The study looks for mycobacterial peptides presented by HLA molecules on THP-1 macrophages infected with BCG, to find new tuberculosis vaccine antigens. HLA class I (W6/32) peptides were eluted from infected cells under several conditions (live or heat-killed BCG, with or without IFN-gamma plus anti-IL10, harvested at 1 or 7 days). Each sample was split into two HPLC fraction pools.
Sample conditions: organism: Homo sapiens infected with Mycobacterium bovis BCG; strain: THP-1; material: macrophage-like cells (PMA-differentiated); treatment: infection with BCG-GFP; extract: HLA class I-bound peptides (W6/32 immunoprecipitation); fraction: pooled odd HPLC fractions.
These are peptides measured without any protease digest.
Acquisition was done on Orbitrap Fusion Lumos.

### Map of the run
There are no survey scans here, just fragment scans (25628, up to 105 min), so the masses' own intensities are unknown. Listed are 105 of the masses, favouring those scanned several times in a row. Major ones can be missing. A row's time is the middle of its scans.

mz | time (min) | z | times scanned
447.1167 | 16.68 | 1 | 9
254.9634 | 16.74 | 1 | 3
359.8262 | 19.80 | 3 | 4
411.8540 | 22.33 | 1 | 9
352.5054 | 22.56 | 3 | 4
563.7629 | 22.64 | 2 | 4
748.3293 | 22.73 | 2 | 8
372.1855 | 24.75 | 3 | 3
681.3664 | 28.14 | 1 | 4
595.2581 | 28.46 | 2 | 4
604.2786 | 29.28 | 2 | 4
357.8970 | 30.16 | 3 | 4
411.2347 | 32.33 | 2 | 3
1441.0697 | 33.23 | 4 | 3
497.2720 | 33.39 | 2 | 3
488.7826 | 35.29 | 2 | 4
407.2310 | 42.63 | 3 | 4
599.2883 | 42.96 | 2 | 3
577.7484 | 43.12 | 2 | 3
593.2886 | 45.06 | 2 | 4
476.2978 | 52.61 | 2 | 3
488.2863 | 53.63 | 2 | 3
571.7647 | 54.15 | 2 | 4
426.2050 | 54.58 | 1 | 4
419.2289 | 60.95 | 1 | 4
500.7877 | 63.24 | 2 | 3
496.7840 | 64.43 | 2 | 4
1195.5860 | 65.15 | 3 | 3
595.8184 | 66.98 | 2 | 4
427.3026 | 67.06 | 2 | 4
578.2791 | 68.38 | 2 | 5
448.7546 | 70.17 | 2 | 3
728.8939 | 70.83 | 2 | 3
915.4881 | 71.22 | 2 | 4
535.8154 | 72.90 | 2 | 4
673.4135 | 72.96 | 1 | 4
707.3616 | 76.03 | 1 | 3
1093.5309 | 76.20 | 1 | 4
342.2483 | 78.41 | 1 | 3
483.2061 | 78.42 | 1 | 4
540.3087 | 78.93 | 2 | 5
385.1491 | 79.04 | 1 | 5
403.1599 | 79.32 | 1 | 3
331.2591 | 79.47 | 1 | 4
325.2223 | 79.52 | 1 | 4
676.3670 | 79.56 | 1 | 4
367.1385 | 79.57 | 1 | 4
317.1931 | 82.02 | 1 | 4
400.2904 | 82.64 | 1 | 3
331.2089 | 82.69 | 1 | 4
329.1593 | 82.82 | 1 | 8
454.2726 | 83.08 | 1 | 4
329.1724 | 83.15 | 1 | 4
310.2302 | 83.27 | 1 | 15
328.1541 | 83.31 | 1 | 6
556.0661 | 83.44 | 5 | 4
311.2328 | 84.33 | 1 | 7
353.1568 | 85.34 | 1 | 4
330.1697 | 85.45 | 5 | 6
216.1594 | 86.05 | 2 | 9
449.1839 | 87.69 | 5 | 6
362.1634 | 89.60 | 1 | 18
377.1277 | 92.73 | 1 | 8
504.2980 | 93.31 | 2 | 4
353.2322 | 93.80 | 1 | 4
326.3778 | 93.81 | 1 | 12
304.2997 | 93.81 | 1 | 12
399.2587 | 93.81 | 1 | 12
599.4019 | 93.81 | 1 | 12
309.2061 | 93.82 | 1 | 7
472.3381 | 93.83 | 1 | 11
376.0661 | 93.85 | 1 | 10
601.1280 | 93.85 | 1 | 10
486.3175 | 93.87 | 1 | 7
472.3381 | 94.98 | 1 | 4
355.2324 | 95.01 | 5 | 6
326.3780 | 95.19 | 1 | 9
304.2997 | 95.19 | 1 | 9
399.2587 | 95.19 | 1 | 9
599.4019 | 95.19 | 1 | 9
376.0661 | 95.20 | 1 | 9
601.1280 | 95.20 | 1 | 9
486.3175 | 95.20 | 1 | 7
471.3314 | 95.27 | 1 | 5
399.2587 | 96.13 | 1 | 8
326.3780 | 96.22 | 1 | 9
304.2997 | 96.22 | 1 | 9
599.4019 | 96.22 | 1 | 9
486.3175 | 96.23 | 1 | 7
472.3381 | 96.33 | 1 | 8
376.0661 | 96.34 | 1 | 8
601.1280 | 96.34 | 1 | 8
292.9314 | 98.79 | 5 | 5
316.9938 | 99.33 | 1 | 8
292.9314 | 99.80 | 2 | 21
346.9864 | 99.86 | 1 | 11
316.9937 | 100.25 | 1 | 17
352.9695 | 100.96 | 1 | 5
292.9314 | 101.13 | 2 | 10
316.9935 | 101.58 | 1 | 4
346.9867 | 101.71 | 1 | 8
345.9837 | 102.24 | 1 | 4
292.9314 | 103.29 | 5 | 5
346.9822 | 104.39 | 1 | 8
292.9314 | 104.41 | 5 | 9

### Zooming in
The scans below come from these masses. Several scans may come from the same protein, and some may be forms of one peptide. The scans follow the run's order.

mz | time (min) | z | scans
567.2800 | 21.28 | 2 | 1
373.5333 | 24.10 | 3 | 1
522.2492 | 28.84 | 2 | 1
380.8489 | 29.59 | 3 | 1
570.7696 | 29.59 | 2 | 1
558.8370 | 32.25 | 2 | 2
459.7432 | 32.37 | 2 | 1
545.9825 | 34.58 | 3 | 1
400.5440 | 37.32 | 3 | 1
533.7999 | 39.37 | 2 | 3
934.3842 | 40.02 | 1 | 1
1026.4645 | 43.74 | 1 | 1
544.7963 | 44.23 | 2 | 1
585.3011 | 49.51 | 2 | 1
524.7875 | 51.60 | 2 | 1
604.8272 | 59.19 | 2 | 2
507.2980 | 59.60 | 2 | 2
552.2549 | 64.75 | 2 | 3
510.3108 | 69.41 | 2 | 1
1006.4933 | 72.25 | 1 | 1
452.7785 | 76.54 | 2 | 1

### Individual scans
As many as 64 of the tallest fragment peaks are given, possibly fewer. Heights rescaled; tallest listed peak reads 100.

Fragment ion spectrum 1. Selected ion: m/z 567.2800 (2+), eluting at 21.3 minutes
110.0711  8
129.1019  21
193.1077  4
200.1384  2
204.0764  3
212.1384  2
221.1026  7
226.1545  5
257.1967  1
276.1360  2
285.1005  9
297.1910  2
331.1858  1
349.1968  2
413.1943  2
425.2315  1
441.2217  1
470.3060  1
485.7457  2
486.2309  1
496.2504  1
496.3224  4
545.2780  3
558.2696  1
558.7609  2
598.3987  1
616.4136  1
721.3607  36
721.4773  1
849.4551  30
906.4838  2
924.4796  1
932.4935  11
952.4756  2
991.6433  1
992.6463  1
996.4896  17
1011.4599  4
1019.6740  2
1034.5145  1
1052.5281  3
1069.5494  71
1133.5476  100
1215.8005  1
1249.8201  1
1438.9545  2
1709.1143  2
Likeliest peptide: HM(+15.99)KPQSRAY
How sure: near certain
Protein: POC1 centriolar protein homolog A (POC1A, Q8NBT0, Homo sapiens)
Fragment ions: immonium H at 110.0711 | b2-CH4SO at 221.1026 | b2 at 285.1005 | b3-CH4SO at 349.1968 | b3 at 413.1943 | y7++ at 425.2315 | b7++ at 441.2217 | y4 at 496.2504 | precursor-H2O++ at 558.2696 | precursor-NH3++ at 558.7609 | y6 at 721.3607 | y7 at 849.4551 | a8 at 924.4796 | y8-CH4SO at 932.4935 | b8 at 952.4756 | y8 at 996.4896 | precursor at 1133.5476

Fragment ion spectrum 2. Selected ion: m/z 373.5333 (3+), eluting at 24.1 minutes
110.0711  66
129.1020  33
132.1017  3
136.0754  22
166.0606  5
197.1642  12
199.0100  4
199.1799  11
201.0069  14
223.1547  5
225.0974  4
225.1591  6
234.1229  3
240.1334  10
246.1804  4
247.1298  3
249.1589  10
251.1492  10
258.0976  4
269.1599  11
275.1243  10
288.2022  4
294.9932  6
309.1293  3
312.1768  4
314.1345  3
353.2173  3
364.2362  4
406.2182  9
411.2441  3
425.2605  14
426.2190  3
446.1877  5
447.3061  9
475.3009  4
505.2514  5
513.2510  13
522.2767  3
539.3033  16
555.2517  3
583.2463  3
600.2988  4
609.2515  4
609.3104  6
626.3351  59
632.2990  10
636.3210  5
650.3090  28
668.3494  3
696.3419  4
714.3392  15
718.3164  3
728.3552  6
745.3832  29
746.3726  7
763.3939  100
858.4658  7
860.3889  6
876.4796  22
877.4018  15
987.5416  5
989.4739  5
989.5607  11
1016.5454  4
Likeliest peptide: KLYNGHHHL
How sure: near certain
Protein: Gap junction alpha-3 protein (GJA3, Q9Y6H8, Homo sapiens)
Fragment ions: immonium H at 110.0711 | y1 at 132.1017 | immonium Y at 136.0754 | b2-NH3 at 225.1591 | y2-H2O at 251.1492 | y2 at 269.1599 | int. NGH at 309.1293 | y3 at 406.2182 | int. NGHH at 446.1877 | y5 at 600.2988 | b6-NH3 at 696.3419 | y6 at 714.3392 | y7 at 877.4018
Likely interfering peptide: KLIHSNHRL, charge 3, m/z 373.22; its peaks: y2 at 288.2022 | y3 at 425.2605 | y4 at 539.3033 | y5 at 626.3351 | y6 at 763.3939 | y7 at 876.4796 | y8 at 989.5607

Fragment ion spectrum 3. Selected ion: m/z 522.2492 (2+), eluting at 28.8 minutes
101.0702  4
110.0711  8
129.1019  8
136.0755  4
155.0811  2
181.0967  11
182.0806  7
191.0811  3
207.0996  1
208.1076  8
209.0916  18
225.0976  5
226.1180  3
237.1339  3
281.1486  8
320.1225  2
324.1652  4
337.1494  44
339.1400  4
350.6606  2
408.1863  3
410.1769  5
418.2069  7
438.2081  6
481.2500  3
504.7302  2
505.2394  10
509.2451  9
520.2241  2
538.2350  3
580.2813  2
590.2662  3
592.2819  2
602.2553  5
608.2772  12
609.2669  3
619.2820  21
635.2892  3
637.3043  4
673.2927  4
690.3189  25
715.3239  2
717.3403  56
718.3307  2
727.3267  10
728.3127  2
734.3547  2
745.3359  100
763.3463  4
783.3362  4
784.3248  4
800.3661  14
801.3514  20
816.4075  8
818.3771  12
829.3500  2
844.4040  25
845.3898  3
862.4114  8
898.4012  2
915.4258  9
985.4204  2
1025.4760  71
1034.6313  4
Likeliest peptide: QPQANSHVY
How sure: near certain
Protein: Retinoblastoma-like protein 1 (RBL1, P28749, Homo sapiens)
Fragment ions: a1 at 101.0702 | immonium H at 110.0711 | immonium Y at 136.0755 | y1 at 182.0806 | b2-H2O at 208.1076 | b2-NH3 at 209.0916 | int. SH at 225.0976 | b2 at 226.1180 | int. HV at 237.1339 | y2 at 281.1486 | int. SHV at 324.1652 | b3-NH3 at 337.1494 | int. NSH at 339.1400 | b4-NH3 at 408.1863 | int. ANSH at 410.1769 | y3 at 418.2069 | int. NSHV at 438.2081 | y4 at 505.2394 | y5-NH3 at 602.2553 | b6-H2O at 608.2772 | b6-NH3 at 609.2669 | y5 at 619.2820 | int. PQANSH at 635.2892 | y6-NH3 at 673.2927 | y6 at 690.3189 | b7-H2O at 745.3359 | b7 at 763.3463 | y7-H2O at 800.3661 | y7-NH3 at 801.3514 | y7 at 818.3771 | b8-H2O at 844.4040 | b8-NH3 at 845.3898 | b8 at 862.4114 | y8-NH3 at 898.4012 | y8 at 915.4258

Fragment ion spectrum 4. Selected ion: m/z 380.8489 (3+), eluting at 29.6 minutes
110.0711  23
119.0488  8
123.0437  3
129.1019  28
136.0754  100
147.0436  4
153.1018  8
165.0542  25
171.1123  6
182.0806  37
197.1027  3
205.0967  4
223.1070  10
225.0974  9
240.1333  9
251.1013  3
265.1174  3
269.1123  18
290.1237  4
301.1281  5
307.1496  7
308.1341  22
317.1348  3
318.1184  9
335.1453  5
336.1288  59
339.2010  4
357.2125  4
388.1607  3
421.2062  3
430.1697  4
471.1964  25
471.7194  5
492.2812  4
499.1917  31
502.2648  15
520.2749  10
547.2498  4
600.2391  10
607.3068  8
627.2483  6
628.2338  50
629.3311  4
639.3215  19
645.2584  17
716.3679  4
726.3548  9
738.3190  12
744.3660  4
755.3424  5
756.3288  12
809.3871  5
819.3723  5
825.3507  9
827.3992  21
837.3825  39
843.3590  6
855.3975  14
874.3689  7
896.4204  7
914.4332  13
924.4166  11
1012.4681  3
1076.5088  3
Likeliest peptide: QSHYEKVSY
How sure: near certain
Protein: Integrator complex subunit 9 (INTS9, Q9NV88, Homo sapiens)
Fragment ions: immonium H at 110.0711 | immonium Y at 136.0754 | y1 at 182.0806 | int. SH-CO at 197.1027 | int. SH at 225.0974 | y4-NH3++ at 240.1333 | y2-H2O at 251.1013 | y2 at 269.1123 | int. HY at 301.1281 | b3-H2O at 335.1453 | b3-NH3 at 336.1288 | int. EKV-H2O at 339.2010 | int. EKV at 357.2125 | int. SHY at 388.1607 | int. YEK at 421.2062 | int. HYE at 430.1697 | b8-NH3++ at 471.7194 | b4-NH3 at 499.1917 | int. YEKV at 520.2749 | y5-H2O at 607.3068 | b5-H2O at 627.2483 | b5-NH3 at 628.2338 | b5 at 645.2584 | b6-H2O at 755.3424 | b6-NH3 at 756.3288 | b7-NH3 at 855.3975 | y8 at 1012.4681

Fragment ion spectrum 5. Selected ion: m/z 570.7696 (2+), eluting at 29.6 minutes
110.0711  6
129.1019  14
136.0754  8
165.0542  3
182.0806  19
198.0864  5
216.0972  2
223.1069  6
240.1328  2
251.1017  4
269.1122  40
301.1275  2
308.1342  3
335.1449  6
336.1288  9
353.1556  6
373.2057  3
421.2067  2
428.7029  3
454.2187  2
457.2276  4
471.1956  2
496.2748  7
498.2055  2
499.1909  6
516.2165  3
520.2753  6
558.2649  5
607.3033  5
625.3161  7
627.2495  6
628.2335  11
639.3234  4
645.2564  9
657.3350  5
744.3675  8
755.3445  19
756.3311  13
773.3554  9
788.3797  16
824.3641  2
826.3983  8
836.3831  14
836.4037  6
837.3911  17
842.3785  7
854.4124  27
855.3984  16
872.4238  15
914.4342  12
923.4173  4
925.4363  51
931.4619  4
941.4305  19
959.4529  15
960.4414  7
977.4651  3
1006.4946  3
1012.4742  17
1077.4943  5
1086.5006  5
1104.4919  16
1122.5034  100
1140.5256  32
Same neutral mass as scan 4, in a different charge state and at about the same time. Shared peaks include that scan's b5, y1, y2 and y8.
Likeliest peptide: QSHYEKVSY
How sure: near certain
Protein: Integrator complex subunit 9 (INTS9, Q9NV88, Homo sapiens)
Fragment ions: immonium H at 110.0711 | immonium Y at 136.0754 | y1 at 182.0806 | b2-H2O at 198.0864 | b2 at 216.0972 | y2-H2O at 251.1017 | y2 at 269.1122 | int. HY at 301.1275 | b3-H2O at 335.1449 | b3-NH3 at 336.1288 | b3 at 353.1556 | int. YEK at 421.2067 | y7-H2O++ at 454.2187 | y4 at 496.2748 | b4-H2O at 498.2055 | b4-NH3 at 499.1909 | b4 at 516.2165 | int. YEKV at 520.2753 | int. HYEK at 558.2649 | y5-H2O at 607.3033 | y5 at 625.3161 | b5-H2O at 627.2495 | b5-NH3 at 628.2335 | b5 at 645.2564 | b6-H2O at 755.3445 | b6-NH3 at 756.3311 | b6 at 773.3554 | y6 at 788.3797 | b7-H2O at 854.4124 | b7-NH3 at 855.3984 | b7 at 872.4238 | y7 at 925.4363 | a8 at 931.4619 | b8 at 959.4529 | y8 at 1012.4742 | precursor at 1140.5256

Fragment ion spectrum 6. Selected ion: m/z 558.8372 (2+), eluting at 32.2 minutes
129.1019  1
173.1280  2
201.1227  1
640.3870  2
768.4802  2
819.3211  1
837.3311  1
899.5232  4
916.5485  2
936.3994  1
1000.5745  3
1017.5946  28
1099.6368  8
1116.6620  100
Likeliest peptide: SIMKNLRRV
How sure: toss-up
Protein: L-lactate dehydrogenase A chain (LDHA, P00338, Homo sapiens), if the peptide is right
Fragment ions: a2 at 173.1280 | b2 at 201.1227 | y5-NH3 at 640.3870 | y6-NH3 at 768.4802 | y7-NH3 at 899.5232 | y7 at 916.5485 | precursor at 1116.6620

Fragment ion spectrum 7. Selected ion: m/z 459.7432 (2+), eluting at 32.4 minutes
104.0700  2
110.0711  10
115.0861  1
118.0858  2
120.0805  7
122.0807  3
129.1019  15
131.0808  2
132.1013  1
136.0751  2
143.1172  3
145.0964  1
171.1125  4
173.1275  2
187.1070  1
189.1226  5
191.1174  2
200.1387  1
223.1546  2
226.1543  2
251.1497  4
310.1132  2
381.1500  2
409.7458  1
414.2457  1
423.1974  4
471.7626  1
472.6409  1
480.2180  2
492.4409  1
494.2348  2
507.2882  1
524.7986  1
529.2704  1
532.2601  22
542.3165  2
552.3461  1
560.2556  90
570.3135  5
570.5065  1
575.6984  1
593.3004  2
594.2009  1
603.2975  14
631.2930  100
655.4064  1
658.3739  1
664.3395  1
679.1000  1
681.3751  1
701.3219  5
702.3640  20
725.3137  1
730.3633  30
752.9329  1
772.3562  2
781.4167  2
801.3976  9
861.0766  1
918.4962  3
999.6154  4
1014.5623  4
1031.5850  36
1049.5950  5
Likeliest peptide: HLDGHAVAV
How sure: near certain
Protein: Kelch-like protein 11 (KLHL11, Q9NVR0, Homo sapiens)
Fragment ions: immonium H at 110.0711 | y1 at 118.0858 | y2-H2O at 171.1125 | y2 at 189.1226 | a2 at 223.1546 | b2 at 251.1497 | int. DGH at 310.1132 | int. DGHA at 381.1500 | b4 at 423.1974 | a5 at 532.2601 | b5 at 560.2556 | a6 at 603.2975 | b6 at 631.2930 | a7 at 702.3640 | b7 at 730.3633 | y8 at 781.4167 | b8 at 801.3976

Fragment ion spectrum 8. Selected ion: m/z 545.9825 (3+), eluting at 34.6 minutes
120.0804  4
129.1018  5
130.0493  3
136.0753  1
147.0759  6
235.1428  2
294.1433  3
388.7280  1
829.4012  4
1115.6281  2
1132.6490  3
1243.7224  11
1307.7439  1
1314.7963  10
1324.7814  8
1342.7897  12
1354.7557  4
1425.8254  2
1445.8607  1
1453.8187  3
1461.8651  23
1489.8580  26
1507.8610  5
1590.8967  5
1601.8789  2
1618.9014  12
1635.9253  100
Likeliest peptide: KFTRSRIPEKVFQ
How sure: near certain
Protein: Large ribosomal subunit protein uL30m (MRPL30, Q8TCC3, Homo sapiens)
Fragment ions: immonium F at 120.0804 | y1-NH3 at 130.0493 | y1 at 147.0759 | y2 at 294.1433 | b6++ at 388.7280 | b9 at 1115.6281 | b10 at 1243.7224 | a11 at 1314.7963 | b11-H2O at 1324.7814 | b11 at 1342.7897 | a12 at 1461.8651 | b12 at 1489.8580 | precursor at 1635.9253

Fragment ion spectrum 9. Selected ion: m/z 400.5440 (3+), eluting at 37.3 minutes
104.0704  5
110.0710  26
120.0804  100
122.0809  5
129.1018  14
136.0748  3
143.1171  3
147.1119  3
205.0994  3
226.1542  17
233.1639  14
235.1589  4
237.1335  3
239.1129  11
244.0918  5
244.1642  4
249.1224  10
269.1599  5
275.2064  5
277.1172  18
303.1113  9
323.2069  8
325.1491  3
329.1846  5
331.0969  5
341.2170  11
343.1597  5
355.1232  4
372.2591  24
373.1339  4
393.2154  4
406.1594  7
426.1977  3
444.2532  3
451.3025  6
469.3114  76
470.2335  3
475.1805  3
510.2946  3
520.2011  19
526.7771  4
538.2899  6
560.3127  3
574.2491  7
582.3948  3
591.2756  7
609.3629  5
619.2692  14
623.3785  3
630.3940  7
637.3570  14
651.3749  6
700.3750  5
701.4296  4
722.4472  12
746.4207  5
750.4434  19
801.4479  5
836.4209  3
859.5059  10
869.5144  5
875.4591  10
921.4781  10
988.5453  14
Likeliest peptide: FLMRHLVHM(+15.99)
How sure: likely
Other candidates: FLM(+15.99)RHLVHM (long shot)
Protein: Rho GTPase-activating protein 30 (ARHGAP30, Q7Z6I6, Homo sapiens)
Fragment ions under the best match: immonium H at 110.0710 | immonium F at 120.0804 | a2 at 233.1639 | y2-CH4SO at 239.1129 | y2 at 303.1113 | y7++ at 470.2335 | y8++ at 526.7771 | int. LMRH at 538.2899 | y8-CH4SO at 988.5453

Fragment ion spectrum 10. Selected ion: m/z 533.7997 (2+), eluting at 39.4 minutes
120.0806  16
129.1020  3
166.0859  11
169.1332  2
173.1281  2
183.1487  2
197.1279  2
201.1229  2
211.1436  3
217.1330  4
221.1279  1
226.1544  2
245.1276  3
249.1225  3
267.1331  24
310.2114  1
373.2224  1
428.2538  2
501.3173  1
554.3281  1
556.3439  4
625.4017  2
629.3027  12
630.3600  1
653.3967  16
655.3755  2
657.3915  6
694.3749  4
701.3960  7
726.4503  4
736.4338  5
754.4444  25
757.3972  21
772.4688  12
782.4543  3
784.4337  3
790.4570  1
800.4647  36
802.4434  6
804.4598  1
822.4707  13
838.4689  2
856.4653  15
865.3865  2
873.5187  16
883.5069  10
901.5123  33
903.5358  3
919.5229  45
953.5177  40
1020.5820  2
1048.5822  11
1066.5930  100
Likeliest peptide: FPKKEAVTF
How sure: near certain
Protein: Phospholipase A-2-activating protein (PLAA, Q9Y263, Homo sapiens)
Fragment ions: immonium F at 120.0806 | y1 at 166.0859 | a2 at 217.1330 | b2 at 245.1276 | y2-H2O at 249.1225 | y2 at 267.1331 | b3 at 373.2224 | b4 at 501.3173 | int. PKKEA at 554.3281 | b5 at 630.3600 | int. PKKEAV at 653.3967 | y6 at 694.3749 | b6 at 701.3960 | a7 at 772.4688 | b7-H2O at 782.4543 | b7 at 800.4647 | y7-H2O at 804.4598 | y7 at 822.4707 | a8 at 873.5187 | b8-H2O at 883.5069 | b8 at 901.5123 | y8 at 919.5229 | precursor at 1066.5930

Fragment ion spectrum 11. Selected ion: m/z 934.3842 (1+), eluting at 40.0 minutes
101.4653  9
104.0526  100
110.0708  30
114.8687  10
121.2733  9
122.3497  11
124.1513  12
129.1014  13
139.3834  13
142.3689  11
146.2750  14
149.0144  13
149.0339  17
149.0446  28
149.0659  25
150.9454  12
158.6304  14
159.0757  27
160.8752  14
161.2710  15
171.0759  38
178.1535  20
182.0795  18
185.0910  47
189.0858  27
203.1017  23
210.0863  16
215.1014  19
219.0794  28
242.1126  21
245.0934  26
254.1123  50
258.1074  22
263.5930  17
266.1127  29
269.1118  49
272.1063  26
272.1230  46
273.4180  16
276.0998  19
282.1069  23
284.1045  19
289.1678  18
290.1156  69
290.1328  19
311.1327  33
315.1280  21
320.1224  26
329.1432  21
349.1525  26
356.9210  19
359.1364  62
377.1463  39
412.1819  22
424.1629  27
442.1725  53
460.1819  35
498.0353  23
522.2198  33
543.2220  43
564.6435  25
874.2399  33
Likeliest peptide: TGMSTTSSY
How sure: near certain
Protein: Cyclin-K (CCNK, O75909, Homo sapiens)
Fragment ions: immonium M at 104.0526 | b2 at 159.0757 | y1 at 182.0795 | y2 at 269.1118 | int. STT-H2O at 272.1230 | int. GMS at 276.0998 | b3 at 290.1156 | int. STT at 290.1328 | a4 at 349.1525 | b4-H2O at 359.1364 | b4 at 377.1463 | b5-H2O at 460.1819

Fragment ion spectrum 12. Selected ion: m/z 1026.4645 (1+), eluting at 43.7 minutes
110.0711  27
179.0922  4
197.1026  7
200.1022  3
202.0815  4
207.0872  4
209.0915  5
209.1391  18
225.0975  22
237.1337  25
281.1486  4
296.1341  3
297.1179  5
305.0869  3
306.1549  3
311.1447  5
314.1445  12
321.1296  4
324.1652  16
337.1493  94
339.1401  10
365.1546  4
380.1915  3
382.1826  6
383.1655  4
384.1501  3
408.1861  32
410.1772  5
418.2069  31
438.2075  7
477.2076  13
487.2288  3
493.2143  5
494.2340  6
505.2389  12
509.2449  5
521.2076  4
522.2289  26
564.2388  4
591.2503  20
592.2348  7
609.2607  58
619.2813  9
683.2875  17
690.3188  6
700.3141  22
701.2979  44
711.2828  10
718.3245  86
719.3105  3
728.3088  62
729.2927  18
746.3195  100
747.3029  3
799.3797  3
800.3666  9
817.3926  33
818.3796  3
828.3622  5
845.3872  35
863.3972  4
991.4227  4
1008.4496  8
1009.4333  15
Relative to scan 3, the neutral mass is about 17.03 Da lighter. The peaks in common include scan 3's y2, y3, y4, y5, y6 and y7. Moved by the same mass: that scan's b2 to 209.0915, b7 to 746.3195, b8 to 845.3872.
Likeliest peptide: (-17.03)-QPQANSHVY
How sure: near certain
Protein: Retinoblastoma-like protein 1 (RBL1, P28749, Homo sapiens)
Fragment ions: immonium H at 110.0711 | int. SH-CO at 197.1026 | int. QA at 200.1022 | int. NS at 202.0815 | int. SH-H2O at 207.0872 | b2 at 209.0915 | int. HV-CO at 209.1391 | int. SH at 225.0975 | int. HV at 237.1337 | y2 at 281.1486 | int. SHV-H2O at 306.1549 | int. QAN at 314.1445 | int. NSH-H2O at 321.1296 | int. SHV at 324.1652 | b3 at 337.1493 | int. NSH at 339.1401 | a4 at 380.1915 | b4 at 408.1861 | int. ANSH at 410.1772 | y3 at 418.2069 | int. NSHV at 438.2075 | y4-H2O at 487.2288 | a5 at 494.2340 | y4 at 505.2389 | b5 at 522.2289 | b6-H2O at 591.2503 | b6-NH3 at 592.2348 | b6 at 609.2607 | y5 at 619.2813 | y6 at 690.3188 | a7 at 718.3245 | b7-H2O at 728.3088 | b7-NH3 at 729.2927 | b7 at 746.3195 | y7-H2O at 800.3666 | a8 at 817.3926 | y7 at 818.3796 | b8-NH3 at 828.3622 | b8 at 845.3872 | precursor-H2O at 1008.4496 | precursor-NH3 at 1009.4333

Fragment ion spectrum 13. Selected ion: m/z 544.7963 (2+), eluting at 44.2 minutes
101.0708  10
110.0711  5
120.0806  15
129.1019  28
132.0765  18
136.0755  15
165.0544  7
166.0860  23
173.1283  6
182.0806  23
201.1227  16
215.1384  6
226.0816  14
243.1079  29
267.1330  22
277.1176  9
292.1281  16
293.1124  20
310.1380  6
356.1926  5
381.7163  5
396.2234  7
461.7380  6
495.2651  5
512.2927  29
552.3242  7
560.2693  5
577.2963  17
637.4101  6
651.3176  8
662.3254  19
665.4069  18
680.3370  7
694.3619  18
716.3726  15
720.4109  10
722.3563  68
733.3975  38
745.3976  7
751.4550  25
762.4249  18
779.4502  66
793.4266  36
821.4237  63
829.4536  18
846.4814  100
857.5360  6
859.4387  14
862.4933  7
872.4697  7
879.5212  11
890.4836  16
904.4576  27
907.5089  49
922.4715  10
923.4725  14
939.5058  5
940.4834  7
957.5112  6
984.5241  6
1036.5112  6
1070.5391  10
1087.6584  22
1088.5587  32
Likeliest peptide: NQIRPGLQY
How sure: near certain
Protein: Spermatid perinuclear RNA-binding protein (STRBP, Q96SI9, Homo sapiens)
Fragment ions: immonium Q at 101.0708 | immonium Y at 136.0755 | y1 at 182.0806 | b2-NH3 at 226.0816 | b2 at 243.1079 | y2-H2O at 292.1281 | y2-NH3 at 293.1124 | y2 at 310.1380 | b3 at 356.1926 | b7-NH3++ at 381.7163 | int. PGLQ at 396.2234 | b4-NH3 at 495.2651 | b4 at 512.2927 | y5-NH3 at 560.2693 | y5 at 577.2963 | y6-NH3 at 716.3726 | y6 at 733.3975 | a7 at 751.4550 | b7-NH3 at 762.4249 | b7 at 779.4502 | y7-NH3 at 829.4536 | y7 at 846.4814 | b8-NH3 at 890.4836 | b8 at 907.5089 | y8-NH3 at 957.5112

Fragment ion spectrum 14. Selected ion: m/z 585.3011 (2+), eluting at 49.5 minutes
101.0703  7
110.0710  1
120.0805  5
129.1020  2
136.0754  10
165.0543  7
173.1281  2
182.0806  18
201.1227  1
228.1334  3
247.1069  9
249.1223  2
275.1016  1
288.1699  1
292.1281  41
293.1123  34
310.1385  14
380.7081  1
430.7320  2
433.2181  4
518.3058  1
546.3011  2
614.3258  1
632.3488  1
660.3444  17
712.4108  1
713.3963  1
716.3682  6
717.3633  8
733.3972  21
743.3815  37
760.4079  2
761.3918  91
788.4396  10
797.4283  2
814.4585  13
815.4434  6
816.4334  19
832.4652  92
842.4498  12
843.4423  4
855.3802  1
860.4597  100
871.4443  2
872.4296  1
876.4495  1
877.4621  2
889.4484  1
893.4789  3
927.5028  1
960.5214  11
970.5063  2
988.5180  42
Likeliest peptide: FERINTVQY
How sure: near certain
Protein: Zinc finger-containing ubiquitin peptidase 1 (ZUP1, Q96AP4, Homo sapiens)
Fragment ions: immonium Q at 101.0703 | immonium F at 120.0805 | immonium Y at 136.0754 | int. TV-CO at 173.1281 | y1 at 182.0806 | int. TV at 201.1227 | int. IN at 228.1334 | a2 at 249.1223 | y2-H2O at 292.1281 | y2-NH3 at 293.1123 | y2 at 310.1385 | b7++ at 430.7320 | b3 at 433.2181 | a4 at 518.3058 | b4 at 546.3011 | a5 at 632.3488 | b5 at 660.3444 | a6 at 733.3972 | b6-H2O at 743.3815 | b6 at 761.3918 | a7 at 832.4652 | b7-H2O at 842.4498 | b7 at 860.4597 | y7-NH3 at 876.4495 | y7 at 893.4789 | a8 at 960.5214 | b8-H2O at 970.5063 | b8 at 988.5180

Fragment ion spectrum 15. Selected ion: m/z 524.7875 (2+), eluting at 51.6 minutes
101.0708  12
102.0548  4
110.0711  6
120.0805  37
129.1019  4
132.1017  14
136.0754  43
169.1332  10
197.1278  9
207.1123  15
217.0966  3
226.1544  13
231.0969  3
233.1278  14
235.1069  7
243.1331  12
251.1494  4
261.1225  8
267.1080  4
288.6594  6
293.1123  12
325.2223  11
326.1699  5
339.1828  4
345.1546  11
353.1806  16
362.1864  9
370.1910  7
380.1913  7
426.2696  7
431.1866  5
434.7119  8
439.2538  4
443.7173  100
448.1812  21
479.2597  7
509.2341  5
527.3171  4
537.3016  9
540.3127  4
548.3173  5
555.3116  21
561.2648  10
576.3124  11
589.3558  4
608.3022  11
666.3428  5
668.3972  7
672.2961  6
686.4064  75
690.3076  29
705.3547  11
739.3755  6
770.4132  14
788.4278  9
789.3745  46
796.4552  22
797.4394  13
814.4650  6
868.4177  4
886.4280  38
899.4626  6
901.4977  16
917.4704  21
Likeliest peptide: FSQPKVTEL
How sure: near certain
Protein: Three-prime repair exonuclease 1 (TREX1, Q9NSU2, Homo sapiens)
Fragment ions: immonium Q at 101.0708 | immonium E at 102.0548 | immonium F at 120.0805 | y1 at 132.1017 | a2 at 207.1123 | b2-H2O at 217.0966 | b2 at 235.1069 | y2-H2O at 243.1331 | int. PKV at 325.2223 | b3-H2O at 345.1546 | int. PKVT at 426.2696 | int. PKVTE at 555.3116 | y5 at 589.3558 | y6-H2O at 668.3972 | y6 at 686.4064 | b7-H2O at 770.4132 | b7 at 788.4278 | y7-H2O at 796.4552 | y7-NH3 at 797.4394 | y7 at 814.4650 | b8-H2O at 899.4626 | y8 at 901.4977 | b8 at 917.4704
Likely interfering peptide: YPVEIHEY, charge 2, m/z 525.25; its peaks: b2 at 261.1225 | y3 at 448.1812 | y4 at 561.2648 | y5 at 690.3076 | b6 at 739.3755 | y6 at 789.3745 | b7 at 868.4177 | y7 at 886.4280

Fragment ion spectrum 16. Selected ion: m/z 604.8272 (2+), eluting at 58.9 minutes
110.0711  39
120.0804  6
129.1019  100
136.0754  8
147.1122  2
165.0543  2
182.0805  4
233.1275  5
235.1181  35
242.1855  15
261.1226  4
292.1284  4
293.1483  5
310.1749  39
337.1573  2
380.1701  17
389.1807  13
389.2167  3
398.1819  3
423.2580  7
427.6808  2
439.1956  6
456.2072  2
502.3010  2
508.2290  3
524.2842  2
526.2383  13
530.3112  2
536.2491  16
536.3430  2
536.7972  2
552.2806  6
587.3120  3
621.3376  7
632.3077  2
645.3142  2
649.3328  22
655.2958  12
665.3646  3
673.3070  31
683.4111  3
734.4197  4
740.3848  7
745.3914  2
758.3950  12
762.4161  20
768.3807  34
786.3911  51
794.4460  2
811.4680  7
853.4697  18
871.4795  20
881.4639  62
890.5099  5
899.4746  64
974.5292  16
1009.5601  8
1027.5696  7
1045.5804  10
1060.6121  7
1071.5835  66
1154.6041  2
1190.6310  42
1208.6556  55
Likeliest peptide: HPYQFLLKY
How sure: near certain
Protein: Cyclin-K (CCNK, O75909, Homo sapiens)
Fragment ions: immonium H at 110.0711 | immonium F at 120.0804 | immonium Y at 136.0754 | y1 at 182.0805 | int. PY-CO at 233.1275 | b2 at 235.1181 | int. LK at 242.1855 | int. PY at 261.1226 | int. YQ at 292.1284 | y2-NH3 at 293.1483 | y2 at 310.1749 | b5++ at 337.1573 | b3-H2O at 380.1701 | int. PYQ at 389.1807 | int. QFL at 389.2167 | b3 at 398.1819 | y3 at 423.2580 | int. YQF at 439.1956 | int. QFLL at 502.3010 | b4-H2O at 508.2290 | b4 at 526.2383 | int. PYQF at 536.2491 | y4 at 536.3430 | int. YQFL at 552.2806 | a5 at 645.3142 | int. PYQFL at 649.3328 | b5-H2O at 655.2958 | b5 at 673.3070 | y5 at 683.4111 | a6 at 758.3950 | int. PYQFLL at 762.4161 | b6-H2O at 768.3807 | b6 at 786.3911 | y6-NH3 at 794.4460 | y6 at 811.4680 | a7 at 871.4795 | b7-H2O at 881.4639 | b7 at 899.4746 | y7 at 974.5292 | b8-H2O at 1009.5601 | b8 at 1027.5696 | y8 at 1071.5835

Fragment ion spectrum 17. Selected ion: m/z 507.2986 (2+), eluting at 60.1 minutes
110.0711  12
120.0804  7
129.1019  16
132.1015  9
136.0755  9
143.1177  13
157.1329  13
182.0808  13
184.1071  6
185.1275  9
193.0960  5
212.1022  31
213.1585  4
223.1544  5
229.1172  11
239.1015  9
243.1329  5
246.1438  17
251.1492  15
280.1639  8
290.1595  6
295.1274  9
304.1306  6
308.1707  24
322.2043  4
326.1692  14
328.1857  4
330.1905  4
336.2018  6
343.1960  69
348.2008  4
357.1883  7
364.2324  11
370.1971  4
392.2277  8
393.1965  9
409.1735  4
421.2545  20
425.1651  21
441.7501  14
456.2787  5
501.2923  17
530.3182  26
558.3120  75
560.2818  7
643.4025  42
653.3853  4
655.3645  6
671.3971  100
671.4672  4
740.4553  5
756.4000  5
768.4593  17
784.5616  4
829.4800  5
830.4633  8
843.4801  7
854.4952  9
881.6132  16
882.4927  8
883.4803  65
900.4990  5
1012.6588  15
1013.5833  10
Likeliest peptide: GLHLHIPNI
How sure: near certain
Protein: Solute carrier family 15 member 3 (SLC15A3, Q8IY34, Homo sapiens)
Fragment ions: immonium H at 110.0711 | y1 at 132.1015 | a2 at 143.1177 | int. PN-CO at 184.1071 | int. PN at 212.1022 | int. LH-CO at 223.1544 | y2-NH3 at 229.1172 | y2 at 246.1438 | int. LH at 251.1492 | b3-H2O at 290.1595 | b3 at 308.1707 | y3-NH3 at 326.1692 | b6++ at 336.2018 | y3 at 343.1960 | int. HIP at 348.2008 | int. LHL at 364.2324 | b4 at 421.2545 | b8++ at 441.7501 | y4 at 456.2787 | int. LHLH at 501.2923 | a5 at 530.3182 | b5 at 558.3120 | a6 at 643.4025 | b6-H2O at 653.3853 | b6 at 671.3971 | y7 at 843.4801 | a8 at 854.4952 | b8 at 882.4927 | precursor at 1013.5833

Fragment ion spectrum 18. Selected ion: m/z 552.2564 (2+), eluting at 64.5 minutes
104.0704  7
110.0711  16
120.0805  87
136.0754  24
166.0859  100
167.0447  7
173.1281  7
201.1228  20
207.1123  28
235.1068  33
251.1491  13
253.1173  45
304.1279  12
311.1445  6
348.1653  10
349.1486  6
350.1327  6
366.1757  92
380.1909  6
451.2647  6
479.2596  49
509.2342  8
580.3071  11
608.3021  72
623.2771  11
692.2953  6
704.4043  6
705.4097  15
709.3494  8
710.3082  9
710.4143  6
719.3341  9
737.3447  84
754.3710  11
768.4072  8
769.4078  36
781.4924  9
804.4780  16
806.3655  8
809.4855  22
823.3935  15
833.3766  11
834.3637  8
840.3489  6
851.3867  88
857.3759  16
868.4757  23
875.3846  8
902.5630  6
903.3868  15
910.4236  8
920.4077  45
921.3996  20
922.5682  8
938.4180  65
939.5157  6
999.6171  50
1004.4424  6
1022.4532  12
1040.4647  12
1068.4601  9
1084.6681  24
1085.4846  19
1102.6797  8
Likeliest peptide: DLHLEENSF
How sure: near certain
Protein: Zinc finger-containing ubiquitin peptidase 1 (ZUP1, Q96AP4, Homo sapiens)
Fragment ions: immonium H at 110.0711 | immonium F at 120.0805 | y1 at 166.0859 | a2 at 201.1228 | y2-H2O at 235.1068 | int. LH at 251.1491 | y2 at 253.1173 | b3-H2O at 348.1653 | y3-H2O at 349.1486 | y3-NH3 at 350.1327 | b3 at 366.1757 | int. HLE at 380.1909 | a4 at 451.2647 | b4 at 479.2596 | int. HLEE at 509.2342 | a5 at 580.3071 | b5 at 608.3021 | a6 at 709.3494 | b6-H2O at 719.3341 | b6 at 737.3447 | a7 at 823.3935 | b7-H2O at 833.3766 | b7-NH3 at 834.3637 | b7 at 851.3867 | y7-H2O at 857.3759 | y7 at 875.3846 | a8 at 910.4236 | b8-H2O at 920.4077 | b8-NH3 at 921.3996 | b8 at 938.4180

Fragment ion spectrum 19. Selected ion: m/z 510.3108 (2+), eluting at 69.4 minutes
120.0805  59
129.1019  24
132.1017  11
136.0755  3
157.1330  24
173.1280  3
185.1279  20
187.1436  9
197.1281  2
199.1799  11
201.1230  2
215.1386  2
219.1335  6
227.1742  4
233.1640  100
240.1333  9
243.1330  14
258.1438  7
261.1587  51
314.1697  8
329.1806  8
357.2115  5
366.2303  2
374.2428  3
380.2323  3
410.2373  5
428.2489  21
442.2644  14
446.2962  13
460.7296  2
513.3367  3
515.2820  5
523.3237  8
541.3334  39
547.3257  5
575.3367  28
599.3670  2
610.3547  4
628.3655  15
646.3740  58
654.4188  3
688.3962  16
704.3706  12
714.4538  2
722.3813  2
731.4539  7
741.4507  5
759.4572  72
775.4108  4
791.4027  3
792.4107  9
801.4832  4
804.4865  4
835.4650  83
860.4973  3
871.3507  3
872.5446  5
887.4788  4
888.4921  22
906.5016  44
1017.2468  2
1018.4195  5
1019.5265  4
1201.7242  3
Likeliest peptide: FLIAEKVSL
How sure: near certain
Protein: Solute carrier family 12 member 8 (SLC12A8, A0AV02, Homo sapiens)
Fragment ions: immonium F at 120.0805 | y1 at 132.1017 | int. IA-CO at 157.1330 | int. IA at 185.1279 | int. LI-CO at 199.1799 | y2-H2O at 201.1230 | y4-NH3++ at 215.1386 | y2 at 219.1335 | int. LI at 227.1742 | a2 at 233.1640 | int. EK-H2O at 240.1333 | int. EK at 258.1438 | b2 at 261.1587 | int. IAE at 314.1697 | int. AEK at 329.1806 | int. EKV at 357.2115 | b3 at 374.2428 | y7++ at 380.2323 | int. AEKV at 428.2489 | int. IAEK at 442.2644 | y4 at 446.2962 | y5 at 575.3367 | y6-H2O at 628.3655 | y6 at 646.3740 | y7-H2O at 741.4507 | y7 at 759.4572 | b7 at 801.4832 | y8 at 872.5446

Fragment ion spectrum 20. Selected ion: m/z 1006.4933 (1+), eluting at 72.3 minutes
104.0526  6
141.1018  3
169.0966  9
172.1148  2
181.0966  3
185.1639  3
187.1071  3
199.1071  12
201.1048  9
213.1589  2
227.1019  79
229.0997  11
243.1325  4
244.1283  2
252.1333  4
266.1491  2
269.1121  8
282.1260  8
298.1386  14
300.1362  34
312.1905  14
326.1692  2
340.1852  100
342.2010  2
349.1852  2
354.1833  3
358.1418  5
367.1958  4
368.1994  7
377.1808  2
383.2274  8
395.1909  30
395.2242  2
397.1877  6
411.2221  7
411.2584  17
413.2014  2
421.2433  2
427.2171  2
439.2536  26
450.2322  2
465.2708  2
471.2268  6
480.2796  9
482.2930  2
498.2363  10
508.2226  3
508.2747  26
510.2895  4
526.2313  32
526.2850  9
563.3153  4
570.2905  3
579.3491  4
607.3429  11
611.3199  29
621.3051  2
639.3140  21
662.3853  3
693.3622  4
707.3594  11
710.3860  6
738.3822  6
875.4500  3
Likeliest peptide: MPAPEIVSY
How sure: near certain
Protein: Zinc finger and BTB domain-containing protein 43 (ZBTB43, O43298, Homo sapiens)
Fragment ions: immonium M at 104.0526 | a2 at 201.1048 | b2 at 229.0997 | int. PAP at 266.1491 | y2 at 269.1121 | int. APE at 298.1386 | b3 at 300.1362 | int. PEI at 340.1852 | int. EIV at 342.2010 | int. PAPE at 395.1909 | b4 at 397.1877 | int. APEI at 411.2221 | int. PEIV at 439.2536 | a5 at 498.2363 | b5-H2O at 508.2226 | int. PAPEI at 508.2747 | b5 at 526.2313 | int. PEIVS at 526.2850 | int. PAPEIV at 607.3429 | a6 at 611.3199 | b6-H2O at 621.3051 | b6 at 639.3140 | y6 at 707.3594 | a7 at 710.3860 | b7 at 738.3822 | y8 at 875.4500

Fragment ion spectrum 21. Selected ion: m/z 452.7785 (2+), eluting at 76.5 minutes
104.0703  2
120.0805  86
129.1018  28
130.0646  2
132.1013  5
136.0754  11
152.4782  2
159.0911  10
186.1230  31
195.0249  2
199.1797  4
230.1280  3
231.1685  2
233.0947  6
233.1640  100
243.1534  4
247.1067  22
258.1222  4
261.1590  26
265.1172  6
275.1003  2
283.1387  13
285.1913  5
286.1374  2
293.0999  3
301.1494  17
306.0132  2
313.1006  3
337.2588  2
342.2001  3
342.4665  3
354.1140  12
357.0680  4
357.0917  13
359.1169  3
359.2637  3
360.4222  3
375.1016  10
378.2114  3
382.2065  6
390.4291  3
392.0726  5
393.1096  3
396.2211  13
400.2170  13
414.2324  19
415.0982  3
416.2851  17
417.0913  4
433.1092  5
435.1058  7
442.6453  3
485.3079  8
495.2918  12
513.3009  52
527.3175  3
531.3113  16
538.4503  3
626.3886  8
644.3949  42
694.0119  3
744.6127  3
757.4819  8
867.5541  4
Likeliest peptide: FLLDGKVL
How sure: very likely
Protein: Serine/threonine-protein kinase 11-interacting protein (STK11IP, Q8N1F8, Homo sapiens)
Fragment ions: immonium F at 120.0805 | y1 at 132.1013 | int. GK at 186.1230 | y2 at 231.1685 | a2 at 233.1640 | b2 at 261.1590 | int. GKV at 285.1913 | int. LDG at 286.1374 | int. DGK at 301.1494 | int. LLD at 342.2001 | y3 at 359.2637 | int. DGKV at 400.2170 | int. LDGK at 414.2324 | y4 at 416.2851 | y5-H2O at 513.3009 | y5 at 531.3113 | y6-H2O at 626.3886 | y6 at 644.3949 | y7 at 757.4819

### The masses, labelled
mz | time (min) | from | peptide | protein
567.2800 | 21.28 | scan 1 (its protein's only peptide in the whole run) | HM(+15.99)KPQSRAY | POC1A (rests on one peptide)
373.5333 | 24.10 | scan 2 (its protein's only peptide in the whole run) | KLYNGHHHL | GJA3 (rests on one peptide)
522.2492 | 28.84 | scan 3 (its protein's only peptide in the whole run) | QPQANSHVY | RBL1 (rests on one peptide)
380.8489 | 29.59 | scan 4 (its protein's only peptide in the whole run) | QSHYEKVSY | INTS9 (rests on one peptide)
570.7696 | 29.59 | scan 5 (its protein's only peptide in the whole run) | QSHYEKVSY | INTS9 (rests on one peptide)
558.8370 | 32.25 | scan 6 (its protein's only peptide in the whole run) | SIMKNLRRV (uncertain) | LDHA, if the peptide is right (rests on one peptide)
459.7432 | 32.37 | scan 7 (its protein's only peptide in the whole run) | HLDGHAVAV | KLHL11 (rests on one peptide)
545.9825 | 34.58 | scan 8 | KFTRSRIPEKVFQ | MRPL30
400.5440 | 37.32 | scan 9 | FLMRHLVHM(+15.99) (site uncertain) | ARHGAP30
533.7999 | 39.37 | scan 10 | FPKKEAVTF | PLAA
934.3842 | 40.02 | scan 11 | TGMSTTSSY | CCNK
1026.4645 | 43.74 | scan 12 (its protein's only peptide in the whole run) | (-17.03)-QPQANSHVY | RBL1 (rests on one peptide)
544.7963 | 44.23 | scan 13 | NQIRPGLQY | STRBP
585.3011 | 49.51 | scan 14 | FERINTVQY | ZUP1
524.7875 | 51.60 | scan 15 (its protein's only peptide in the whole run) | FSQPKVTEL | TREX1 (rests on one peptide)
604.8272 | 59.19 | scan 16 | HPYQFLLKY | CCNK
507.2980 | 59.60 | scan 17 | GLHLHIPNI | SLC15A3
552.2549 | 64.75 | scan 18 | DLHLEENSF | ZUP1
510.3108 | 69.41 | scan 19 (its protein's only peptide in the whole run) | FLIAEKVSL | SLC12A8 (rests on one peptide)
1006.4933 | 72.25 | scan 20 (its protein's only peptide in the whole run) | MPAPEIVSY | ZBTB43 (rests on one peptide)
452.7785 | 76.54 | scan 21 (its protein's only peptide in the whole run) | FLLDGKVL | STK11IP (rests on one peptide)

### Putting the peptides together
- Scans 11 and 16: 2 peptides of Cyclin-K (CCNK, O75909, Homo sapiens). These scans cover residues 159-167 and 430-438 of its 580 residues.
- Scans 14 and 18: 2 peptides of Zinc finger-containing ubiquitin peptidase 1 (ZUP1, Q96AP4, Homo sapiens). These scans cover residues 62-70 and 213-221 of its 578 residues.